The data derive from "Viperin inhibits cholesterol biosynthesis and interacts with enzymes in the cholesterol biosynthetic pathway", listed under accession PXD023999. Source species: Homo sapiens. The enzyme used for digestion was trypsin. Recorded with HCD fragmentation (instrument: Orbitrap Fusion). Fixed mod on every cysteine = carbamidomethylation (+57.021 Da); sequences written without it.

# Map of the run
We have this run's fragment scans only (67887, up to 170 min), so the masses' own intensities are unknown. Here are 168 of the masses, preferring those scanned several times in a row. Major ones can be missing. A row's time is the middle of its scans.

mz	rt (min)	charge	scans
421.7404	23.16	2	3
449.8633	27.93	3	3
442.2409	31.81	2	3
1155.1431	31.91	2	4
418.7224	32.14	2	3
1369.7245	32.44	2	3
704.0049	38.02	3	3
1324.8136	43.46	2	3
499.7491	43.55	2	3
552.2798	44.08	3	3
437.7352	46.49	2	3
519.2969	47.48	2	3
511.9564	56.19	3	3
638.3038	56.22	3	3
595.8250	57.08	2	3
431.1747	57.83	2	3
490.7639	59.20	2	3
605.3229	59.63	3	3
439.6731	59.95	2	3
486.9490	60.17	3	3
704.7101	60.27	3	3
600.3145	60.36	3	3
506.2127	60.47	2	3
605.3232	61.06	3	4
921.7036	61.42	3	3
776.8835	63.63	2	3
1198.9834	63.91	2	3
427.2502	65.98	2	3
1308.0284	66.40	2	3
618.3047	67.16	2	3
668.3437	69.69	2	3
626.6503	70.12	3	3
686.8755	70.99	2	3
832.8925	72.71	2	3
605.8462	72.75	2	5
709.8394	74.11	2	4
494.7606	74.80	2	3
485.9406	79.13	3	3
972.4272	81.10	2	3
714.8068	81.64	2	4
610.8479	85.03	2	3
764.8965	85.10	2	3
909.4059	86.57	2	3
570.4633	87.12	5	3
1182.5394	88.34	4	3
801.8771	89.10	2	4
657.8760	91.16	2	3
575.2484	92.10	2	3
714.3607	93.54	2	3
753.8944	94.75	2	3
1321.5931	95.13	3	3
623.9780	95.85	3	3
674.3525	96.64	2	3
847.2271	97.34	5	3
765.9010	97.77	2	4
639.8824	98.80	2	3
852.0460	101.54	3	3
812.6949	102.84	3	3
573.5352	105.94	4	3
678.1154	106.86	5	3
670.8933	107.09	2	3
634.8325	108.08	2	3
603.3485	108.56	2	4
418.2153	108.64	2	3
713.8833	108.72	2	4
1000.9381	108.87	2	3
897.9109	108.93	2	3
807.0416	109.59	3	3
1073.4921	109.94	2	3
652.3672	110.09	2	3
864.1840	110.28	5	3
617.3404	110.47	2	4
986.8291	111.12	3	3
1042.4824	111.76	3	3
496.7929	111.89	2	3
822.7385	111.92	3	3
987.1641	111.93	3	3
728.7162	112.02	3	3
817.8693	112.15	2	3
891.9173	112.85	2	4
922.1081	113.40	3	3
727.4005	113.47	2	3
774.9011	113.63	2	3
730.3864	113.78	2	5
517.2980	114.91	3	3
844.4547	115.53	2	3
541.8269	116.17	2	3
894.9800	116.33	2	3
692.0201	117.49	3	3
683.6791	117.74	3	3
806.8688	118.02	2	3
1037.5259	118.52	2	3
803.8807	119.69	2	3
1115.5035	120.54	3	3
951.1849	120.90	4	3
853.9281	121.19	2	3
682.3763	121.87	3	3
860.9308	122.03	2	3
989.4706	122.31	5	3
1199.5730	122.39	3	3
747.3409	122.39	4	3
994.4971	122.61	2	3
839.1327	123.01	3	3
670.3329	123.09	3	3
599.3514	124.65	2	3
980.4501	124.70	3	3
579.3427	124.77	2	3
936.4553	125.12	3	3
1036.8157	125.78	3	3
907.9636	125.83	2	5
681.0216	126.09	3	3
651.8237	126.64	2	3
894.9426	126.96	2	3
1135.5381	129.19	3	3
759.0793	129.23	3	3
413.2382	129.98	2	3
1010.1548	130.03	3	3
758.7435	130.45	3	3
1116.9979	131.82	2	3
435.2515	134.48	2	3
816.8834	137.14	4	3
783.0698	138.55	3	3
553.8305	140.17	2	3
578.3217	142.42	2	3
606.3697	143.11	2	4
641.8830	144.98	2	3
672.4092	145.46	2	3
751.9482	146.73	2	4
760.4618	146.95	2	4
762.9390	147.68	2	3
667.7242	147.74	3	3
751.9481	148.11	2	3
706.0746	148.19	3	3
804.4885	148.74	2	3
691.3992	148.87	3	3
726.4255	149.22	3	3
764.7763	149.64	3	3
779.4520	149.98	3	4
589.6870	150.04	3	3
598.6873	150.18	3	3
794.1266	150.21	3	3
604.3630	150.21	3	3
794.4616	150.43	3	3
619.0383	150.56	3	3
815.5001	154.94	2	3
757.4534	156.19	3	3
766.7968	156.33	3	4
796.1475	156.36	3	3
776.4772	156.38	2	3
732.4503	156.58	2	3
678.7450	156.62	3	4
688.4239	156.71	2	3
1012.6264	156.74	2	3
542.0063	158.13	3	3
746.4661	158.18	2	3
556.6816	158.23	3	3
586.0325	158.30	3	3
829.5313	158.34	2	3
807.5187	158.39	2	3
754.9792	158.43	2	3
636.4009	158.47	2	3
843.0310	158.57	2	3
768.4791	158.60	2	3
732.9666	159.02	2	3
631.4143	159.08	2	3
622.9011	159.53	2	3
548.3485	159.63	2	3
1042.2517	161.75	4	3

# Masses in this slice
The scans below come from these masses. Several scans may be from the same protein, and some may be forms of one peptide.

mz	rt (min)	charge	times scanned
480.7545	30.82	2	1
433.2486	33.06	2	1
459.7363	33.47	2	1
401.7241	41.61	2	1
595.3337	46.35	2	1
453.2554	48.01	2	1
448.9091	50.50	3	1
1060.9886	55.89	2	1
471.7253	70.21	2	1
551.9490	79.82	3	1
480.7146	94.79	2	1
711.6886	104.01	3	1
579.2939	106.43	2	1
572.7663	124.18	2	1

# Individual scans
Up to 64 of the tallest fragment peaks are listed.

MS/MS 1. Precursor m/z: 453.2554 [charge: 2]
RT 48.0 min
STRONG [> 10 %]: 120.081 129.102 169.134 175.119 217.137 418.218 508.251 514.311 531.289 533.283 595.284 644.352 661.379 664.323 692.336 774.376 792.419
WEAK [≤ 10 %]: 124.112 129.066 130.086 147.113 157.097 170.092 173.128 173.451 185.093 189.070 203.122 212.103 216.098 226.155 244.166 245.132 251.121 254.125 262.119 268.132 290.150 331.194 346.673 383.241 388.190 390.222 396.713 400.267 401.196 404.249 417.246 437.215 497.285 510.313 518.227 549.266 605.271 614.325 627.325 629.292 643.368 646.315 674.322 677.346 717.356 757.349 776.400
Annotated peaks: y1 +K 147.113, y2 +P 244.166, y3 +R 400.267, y4 +N 514.311, y5 +F 661.379, y5^2 331.194, y6 +M 792.419, y6^2 396.713, b2 +IM 245.132, y1-H2O 129.102, y1-NH3 130.086, y2-H2O 226.155, y3-NH3 383.241, y4-NH3 497.285, y5-NH3 644.352, a2 217.137, int. FN 262.119, int. FNR 418.218, imm F 120.081
Proposed peptides:
1. IMFNRPK - 0.99
Source protein: Enoyl-CoA delta isomerase 2 (ECI2, O75521)

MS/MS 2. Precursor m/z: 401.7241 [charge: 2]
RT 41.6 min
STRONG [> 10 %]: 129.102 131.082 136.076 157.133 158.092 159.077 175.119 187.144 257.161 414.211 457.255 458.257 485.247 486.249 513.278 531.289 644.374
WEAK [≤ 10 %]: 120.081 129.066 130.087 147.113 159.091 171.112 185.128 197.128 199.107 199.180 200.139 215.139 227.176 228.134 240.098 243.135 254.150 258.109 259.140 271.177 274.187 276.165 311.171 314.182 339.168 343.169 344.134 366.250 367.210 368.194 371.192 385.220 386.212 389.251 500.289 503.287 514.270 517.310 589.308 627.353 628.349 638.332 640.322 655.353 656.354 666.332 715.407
Annotated peaks: y1 +R 175.119, y2 +V 274.187, y4 +EQ 531.289, y5 +I 644.374, y6 +A 715.407, b2 +SA 159.077, y1-NH3 158.092, y2-NH3 257.161, y3-NH3 385.220, y4-H2O 513.278, y5-NH3 627.353, b3-H2O 254.150, a2 131.082, int. AI-CO 157.133, int. AI 185.128, int. QV-CO 200.139, int. IE-CO 215.139, int. QV 228.134, int. EQ-H2O 240.098, int. IE 243.135, int. EQ 258.109, int. IEQ 371.192
Proposed peptides:
1. SAIEQVR - 0.98
Source protein: General transcription factor 3C polypeptide 1 (GTF3C1, Q12789)

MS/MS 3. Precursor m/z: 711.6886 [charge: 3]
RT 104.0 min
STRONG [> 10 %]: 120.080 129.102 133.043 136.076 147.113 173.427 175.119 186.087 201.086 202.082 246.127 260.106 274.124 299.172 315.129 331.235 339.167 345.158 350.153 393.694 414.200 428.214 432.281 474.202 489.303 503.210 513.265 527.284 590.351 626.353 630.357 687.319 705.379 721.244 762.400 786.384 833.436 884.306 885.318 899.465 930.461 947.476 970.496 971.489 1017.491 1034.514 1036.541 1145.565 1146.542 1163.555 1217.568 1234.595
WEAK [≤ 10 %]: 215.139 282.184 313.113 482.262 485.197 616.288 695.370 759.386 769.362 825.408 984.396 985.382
Annotated peaks: y1 +K 147.113, y3 +AI 331.235, y4 +T 432.281, y5 +G 489.303, y6 +T 590.351, y7 +D 705.379, y8 +G 762.400, y9 +A 833.436, y10 +N 947.476, y11 +S 1034.514, y12 +E 1163.555, y13 +A 1234.595, b3 +IGQ 299.172, b4 +E 428.214, b5 +V 527.284, b6 +V 626.353, b7 +C 786.384, b8 +L 899.465, b9 +A 970.496, y1-H2O 129.102, y10-NH3 930.461, y11-NH3 1017.491, y13-NH3 1217.568, b7-NH3 769.362, int. GQ 186.087, int. AE 201.086, int. SN 202.082, int. CL-CO 246.127, int. VC 260.106, int. CL 274.124, int. GQE 315.129, int. CLA 345.158, int. GQEV 414.200, int. CLAE 474.202, imm C(cam) 133.043
Proposed peptides:
1. IGQEVVCLAESNAGDTGTAIK - 0.99
Source protein: Glycerol kinase 5 (GK5, Q6ZS86)

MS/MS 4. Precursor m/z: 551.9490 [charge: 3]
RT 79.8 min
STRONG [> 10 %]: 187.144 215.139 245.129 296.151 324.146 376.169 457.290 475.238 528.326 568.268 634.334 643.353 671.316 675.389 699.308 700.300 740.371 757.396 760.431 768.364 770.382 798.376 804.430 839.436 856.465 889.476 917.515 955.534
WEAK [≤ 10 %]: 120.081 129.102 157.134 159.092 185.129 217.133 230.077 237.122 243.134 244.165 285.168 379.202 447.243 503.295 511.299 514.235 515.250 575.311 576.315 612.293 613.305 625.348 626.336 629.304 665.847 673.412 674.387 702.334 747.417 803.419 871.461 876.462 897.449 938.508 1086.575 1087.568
Annotated peaks: y2 +PK 244.165, y4 +GR 457.290, y5 +A 528.326, y6 +D 643.353, y7 +N 757.396, y7^2 379.202, y8 +V 856.465, y9 +V 955.534, y10 +M 1086.575, y12^2 +PF 665.847, b2 +HW 324.146, b4 +PF 568.268, b5 +M 699.308, b6 +V 798.376, b7 +V 897.449, y1-H2O 129.102, y5-NH3 511.299, y6-H2O 625.348, y7-NH3 740.371, y8-NH3 839.436, y9-NH3 938.508, a2 296.151, a5 671.316, a6 770.382, int. PF-CO 217.133, int. ND 230.077, int. PF 245.129, int. AGR 285.168, int. PFM 376.169, int. PFMV 475.238, imm F 120.081, imm W 159.092
Proposed peptides:
1. HWPFMVVNDAGRPK - 0.99
Source protein: Heat shock cognate 71 kDa protein (HSPA8, P11142)

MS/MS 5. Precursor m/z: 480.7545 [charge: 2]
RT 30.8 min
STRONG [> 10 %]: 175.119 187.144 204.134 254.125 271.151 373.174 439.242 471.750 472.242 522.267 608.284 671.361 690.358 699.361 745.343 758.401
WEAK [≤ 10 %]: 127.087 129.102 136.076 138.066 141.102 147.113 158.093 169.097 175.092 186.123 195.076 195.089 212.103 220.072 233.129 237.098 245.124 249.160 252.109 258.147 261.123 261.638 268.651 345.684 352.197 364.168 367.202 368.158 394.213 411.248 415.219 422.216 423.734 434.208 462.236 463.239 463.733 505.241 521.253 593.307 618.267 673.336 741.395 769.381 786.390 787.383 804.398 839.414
Annotated peaks: y1 +R 175.119, y4 +PYS 522.267, y4^2 261.638, y5 +A 593.307, y6 +P 690.358, y6^2 345.684, y7^2 +R 423.734, b2 +NR 271.151, b4 +PA 439.242, b5^2 +P 268.651, b6 +Y 699.361, b7 +S 786.390, y1-NH3 158.093, y2-NH3 245.124, y4-NH3 505.241, y6-NH3 673.336, y7-NH3^2 415.219, b2-NH3 254.125, b4-NH3 422.216, a4 411.248, a6 671.361, precursor-H2O^2 471.750, precursor-NH3^2 472.242, int. PA-CO 141.102, int. PA 169.097, int. PY-CO 233.129, int. PY 261.123, imm Y 136.076
Proposed peptides:
1. NRPAPYSR - 0.99
Source protein: THO complex subunit 4 (ALYREF, Q86V81)

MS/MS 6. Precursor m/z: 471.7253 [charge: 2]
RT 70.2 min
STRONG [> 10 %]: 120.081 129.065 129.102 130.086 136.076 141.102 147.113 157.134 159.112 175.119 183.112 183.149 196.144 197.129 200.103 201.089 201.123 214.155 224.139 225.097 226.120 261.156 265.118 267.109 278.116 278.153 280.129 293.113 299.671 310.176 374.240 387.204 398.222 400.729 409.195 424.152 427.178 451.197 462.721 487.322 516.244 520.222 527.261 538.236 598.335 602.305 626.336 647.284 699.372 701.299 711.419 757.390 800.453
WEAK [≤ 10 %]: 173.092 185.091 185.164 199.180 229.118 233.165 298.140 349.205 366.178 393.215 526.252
Annotated peaks: y1 +K 147.113, y2 +M 278.153, y3 +M 409.195, y4 +E 538.236, y5 +Y 701.299, y1-H2O 129.102, y1-NH3 130.086, y4-H2O 520.222, b2-H2O 224.139, b3-H2O 387.204, b4-H2O 516.244, b5-H2O 647.284, a2 214.155, precursor-H2O^2 462.721, int. YEM 424.152, imm Y 136.076
Proposed peptides:
1. QLYEMMK - 0.99
Source protein: Glycerol kinase 5 (GK5, Q6ZS86)

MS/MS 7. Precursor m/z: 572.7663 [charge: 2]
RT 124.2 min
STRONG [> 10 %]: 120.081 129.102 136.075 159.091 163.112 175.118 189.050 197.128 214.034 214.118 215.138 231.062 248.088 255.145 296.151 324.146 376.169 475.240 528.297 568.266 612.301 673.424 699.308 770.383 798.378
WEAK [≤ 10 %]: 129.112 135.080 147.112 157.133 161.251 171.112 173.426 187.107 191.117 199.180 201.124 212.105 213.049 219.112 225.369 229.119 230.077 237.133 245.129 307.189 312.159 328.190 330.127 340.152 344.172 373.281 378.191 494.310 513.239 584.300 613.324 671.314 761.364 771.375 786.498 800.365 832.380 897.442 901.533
Against scan 4, the neutral mass is about 509.31 Da lighter. The peaks in common include scan 4's b2, b4, b5, b6 and b7. Moved by the same mass: that scan's y7 to 248.088 (y2 here).
Annotated peaks: y2 +ND 248.088, b2 +HW 324.146, b4 +PF 568.266, b5 +M 699.308, b6 +V 798.378, b7 +V 897.442, y2-H2O 230.077, y2-NH3 231.062, y3-NH3 330.127, a2 296.151, a5 671.314, a6 770.383, int. VN 214.118, int. PF 245.129, int. PFM 376.169, int. PFMV 475.240, imm F 120.081, imm W 159.091
Proposed peptides:
1. HWPFMVVND - 0.98
Source protein: Heat shock cognate 71 kDa protein (HSPA8, P11142)

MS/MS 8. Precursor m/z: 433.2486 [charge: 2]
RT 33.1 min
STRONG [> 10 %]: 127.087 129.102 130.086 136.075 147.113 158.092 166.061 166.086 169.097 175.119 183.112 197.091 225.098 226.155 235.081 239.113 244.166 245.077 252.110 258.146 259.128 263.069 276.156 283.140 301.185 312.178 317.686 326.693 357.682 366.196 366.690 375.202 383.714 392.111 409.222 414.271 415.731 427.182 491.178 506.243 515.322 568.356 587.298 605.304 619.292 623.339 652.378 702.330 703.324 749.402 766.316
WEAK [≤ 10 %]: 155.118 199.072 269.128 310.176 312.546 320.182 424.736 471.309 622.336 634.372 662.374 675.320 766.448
Annotated peaks: y1 +K 147.113, y2 +P 244.166, y3 +G 301.185, y4 +L 414.271, y5 +T 515.322, y6 +H 652.378, y6^2 326.693, y7^2 +N 383.714, b6 622.336, y1-H2O 129.102, y1-NH3 130.086, y2-H2O 226.155, y6-H2O 634.372, y6-H2O^2 317.686, y7-NH3 749.402, y7-NH3^2 375.202, b2-NH3 197.091, b6-NH3 605.304, precursor-NH3^2 424.736, int. HTLG 409.222
Proposed peptides:
1. VNHTLGPK - 0.99
Source protein: General transcription factor 3C polypeptide 1 (GTF3C1, Q12789)

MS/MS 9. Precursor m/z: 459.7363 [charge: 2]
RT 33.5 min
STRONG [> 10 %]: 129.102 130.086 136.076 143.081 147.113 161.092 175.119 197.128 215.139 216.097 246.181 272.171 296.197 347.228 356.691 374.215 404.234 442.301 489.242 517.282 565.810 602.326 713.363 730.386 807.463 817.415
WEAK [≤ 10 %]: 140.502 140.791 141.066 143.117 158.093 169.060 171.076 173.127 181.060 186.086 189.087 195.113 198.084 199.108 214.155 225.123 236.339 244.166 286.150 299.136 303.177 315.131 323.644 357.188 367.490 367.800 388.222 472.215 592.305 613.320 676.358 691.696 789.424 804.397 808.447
Annotated peaks: y1 +R 175.119, y2 +Q 303.177, y3 +A 374.215, y4 +D 489.242, y5 +I 602.326, y6 +Q 730.386, y7 +S 817.415, b2 +TS 189.087, y1-NH3 158.093, y2-NH3 286.150, y3-NH3 357.188, y4-NH3 472.215, y6-NH3 713.363, y6-H2O^2 356.691, b2-H2O 171.076, b3-H2O 299.136, a2 161.092, int. SQ 216.097, int. DAQ 315.131
Proposed peptides:
1. TSQIDAQR - 0.99
Source protein: THO complex subunit 4 (ALYREF, Q86V81)

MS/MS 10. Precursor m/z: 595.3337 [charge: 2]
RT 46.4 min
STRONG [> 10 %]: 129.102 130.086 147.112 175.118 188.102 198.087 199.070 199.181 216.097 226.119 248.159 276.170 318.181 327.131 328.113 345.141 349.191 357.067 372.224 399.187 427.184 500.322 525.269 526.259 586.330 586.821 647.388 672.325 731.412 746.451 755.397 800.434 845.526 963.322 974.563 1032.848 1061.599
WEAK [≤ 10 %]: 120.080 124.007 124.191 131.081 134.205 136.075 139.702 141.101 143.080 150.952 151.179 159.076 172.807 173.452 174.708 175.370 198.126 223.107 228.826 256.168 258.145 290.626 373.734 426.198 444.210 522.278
Annotated peaks: y1 +K 147.112, y3 +PQ 372.224, y4 +K 500.322, y5 +F 647.388, y6 +V 746.451, y6^2 373.734, y7 +V 845.526, y8 +E 974.563, y9 +S 1061.599, b2 +QS 216.097, b3 +E 345.141, b4 +V 444.210, b9^2 522.278, y1-H2O 129.102, y1-NH3 130.086, y2-NH3 258.145, b2-H2O 198.087, b2-NH3 199.070, b3-H2O 327.131, b3-NH3 328.113, b4-H2O 426.198, b4-NH3 427.184, b5-H2O 525.269, b5-NH3 526.259, b6-H2O 672.325, b7-H2O 800.434, a2 188.102, precursor-H2O^2 586.330, precursor-NH3^2 586.821, int. PQ-CO 198.126, int. PQ 226.119, int. FK 276.170, imm F 120.080
Proposed peptides:
1. QSEVVFKPQK - 0.99
Source protein: Glycerol kinase 5 (GK5, Q6ZS86)

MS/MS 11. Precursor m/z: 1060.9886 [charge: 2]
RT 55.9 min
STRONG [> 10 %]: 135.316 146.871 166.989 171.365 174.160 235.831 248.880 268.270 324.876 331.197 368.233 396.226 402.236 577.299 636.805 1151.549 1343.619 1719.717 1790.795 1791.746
Annotated peaks: y3 +PSK 331.197, y4 +A 402.236, b13^2 636.805, b14 +A 1343.619, b17 +CSE 1719.717, b18 +A 1790.795
Proposed peptides:
1. AGVRPSSSGSAWEACSEAPSK - 0.60
2. something unlisted - 0.40
Source protein: General transcription factor 3C polypeptide 1 (GTF3C1, Q12789), if the peptide is right

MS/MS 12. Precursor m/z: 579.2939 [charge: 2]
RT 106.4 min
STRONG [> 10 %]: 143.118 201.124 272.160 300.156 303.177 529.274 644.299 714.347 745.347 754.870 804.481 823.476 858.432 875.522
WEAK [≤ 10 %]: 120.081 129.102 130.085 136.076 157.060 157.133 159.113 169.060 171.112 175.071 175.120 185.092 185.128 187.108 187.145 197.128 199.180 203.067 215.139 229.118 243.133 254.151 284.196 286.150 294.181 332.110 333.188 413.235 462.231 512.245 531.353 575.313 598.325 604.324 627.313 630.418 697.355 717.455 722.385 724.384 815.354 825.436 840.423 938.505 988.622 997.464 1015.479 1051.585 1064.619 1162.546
Annotated peaks: y1 +R 175.120, y2 +Q 303.177, y4 +PE 529.274, y5 +D 644.299, y6 +T 745.347, y7 +L 858.432, b3 +(ac)-SGL 300.156, y2-NH3 286.150, y4-NH3 512.245, y7-H2O 840.423, b2-H2O 169.060, a3 272.160, int. GL-CO 143.118, int. GL 171.112, int. LT-CO 187.145, int. LT-H2O 197.128, int. LT 215.139, int. GLL 284.196
Proposed peptides:
1. (ac)-SGLLTDPEQR - 0.99
Source protein: Glycerol kinase 5 (GK5, Q6ZS86)

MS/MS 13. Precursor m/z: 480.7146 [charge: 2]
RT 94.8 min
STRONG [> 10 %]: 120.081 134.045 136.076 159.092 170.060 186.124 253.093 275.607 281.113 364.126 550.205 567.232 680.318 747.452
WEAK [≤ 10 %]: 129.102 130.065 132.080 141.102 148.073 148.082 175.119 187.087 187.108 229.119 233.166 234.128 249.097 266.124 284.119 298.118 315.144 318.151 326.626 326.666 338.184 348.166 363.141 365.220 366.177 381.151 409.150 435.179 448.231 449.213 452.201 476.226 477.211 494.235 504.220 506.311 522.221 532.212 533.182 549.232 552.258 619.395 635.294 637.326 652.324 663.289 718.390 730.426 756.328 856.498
Annotated peaks: y1 +D 134.045, y2 +F 281.113, b2 +WQ 315.144, b3 +H 452.201, b4 +D 567.232, b4^2 284.119, b5 +L 680.318, y6-H2O 756.328, b2-NH3 298.118, b3-NH3 435.179, b4-NH3 550.205, b4-NH3^2 275.607, b5-NH3 663.289, a5 652.324, int. DL 229.119, int. HD 253.093, int. QH 266.124, int. HDL 366.177, int. QHD 381.151, int. QHDL 494.235, imm F 120.081, imm W 159.092
Proposed peptides:
1. WQHDLFD - 0.95
Source protein: THO complex subunit 4 (ALYREF, Q86V81)

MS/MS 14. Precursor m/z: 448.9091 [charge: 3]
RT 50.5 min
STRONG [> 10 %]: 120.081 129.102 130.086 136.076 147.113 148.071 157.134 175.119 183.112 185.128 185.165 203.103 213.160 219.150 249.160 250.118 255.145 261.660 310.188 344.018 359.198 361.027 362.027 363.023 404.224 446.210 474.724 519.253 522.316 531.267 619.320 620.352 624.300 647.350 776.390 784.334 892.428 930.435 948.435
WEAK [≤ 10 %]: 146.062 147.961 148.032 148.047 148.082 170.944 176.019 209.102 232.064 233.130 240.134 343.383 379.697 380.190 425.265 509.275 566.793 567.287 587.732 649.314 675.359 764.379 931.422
Annotated peaks: y1 +R 175.119, y3 +QT 404.224, y4 +D 519.253, y5 +K 647.350, y6 +E 776.390, y7^2 +D 446.210, y8 +G 948.435, y8^2 474.724, y9^2 +I 531.267, y10^2 +A 566.793, b2 +VL 213.160, y6-H2O^2 379.697, y6-NH3^2 380.190, y8-H2O 930.435, y8-NH3 931.422, a2 185.165
Proposed peptides:
1. VLAIGDEKDQTR - 0.99
Source protein: General transcription factor 3C polypeptide 1 (GTF3C1, Q12789)

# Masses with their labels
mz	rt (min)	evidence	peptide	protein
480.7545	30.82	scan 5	NRPAPYSR	ALYREF
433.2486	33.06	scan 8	VNHTLGPK	GTF3C1
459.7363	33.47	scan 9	TSQIDAQR	ALYREF
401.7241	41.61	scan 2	SAIEQVR	GTF3C1
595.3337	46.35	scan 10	QSEVVFKPQK	GK5
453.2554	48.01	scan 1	IMFNRPK	ECI2
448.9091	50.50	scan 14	VLAIGDEKDQTR	GTF3C1
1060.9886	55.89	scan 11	AGVRPSSSGSAWEACSEAPSK (uncertain)	GTF3C1, if the peptide is right
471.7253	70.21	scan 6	QLYEMMK	GK5
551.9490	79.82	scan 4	HWPFMVVNDAGRPK	HSPA8
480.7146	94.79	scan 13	WQHDLFD	ALYREF
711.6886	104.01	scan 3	IGQEVVCLAESNAGDTGTAIK	GK5
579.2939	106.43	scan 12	(ac)-SGLLTDPEQR	GK5
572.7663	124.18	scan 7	HWPFMVVND	HSPA8

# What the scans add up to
- Scans 2, 8 and 14: 3 peptides of General transcription factor 3C polypeptide 1 (GTF3C1, Q12789). These scans cover residues 705-711, 1402-1413 and 1482-1489 of its 2109 residues. Scan 11 may belong here too.
- Scans 3, 6, 10 and 12: 4 peptides of Glycerol kinase 5 (GK5, Q6ZS86). These scans cover residues 2-11, 324-344, 419-425 and 494-503 of its 529 residues.
- Scans 4 and 7: 2 peptides of Heat shock cognate 71 kDa protein (HSPA8, P11142). These scans cover residues 89-102 of its 646 residues.
- Scans 5, 9 and 13: 3 peptides of THO complex subunit 4 (ALYREF, Q86V81). These scans cover residues 72-79, 87-93 and 182-189 of its 257 residues.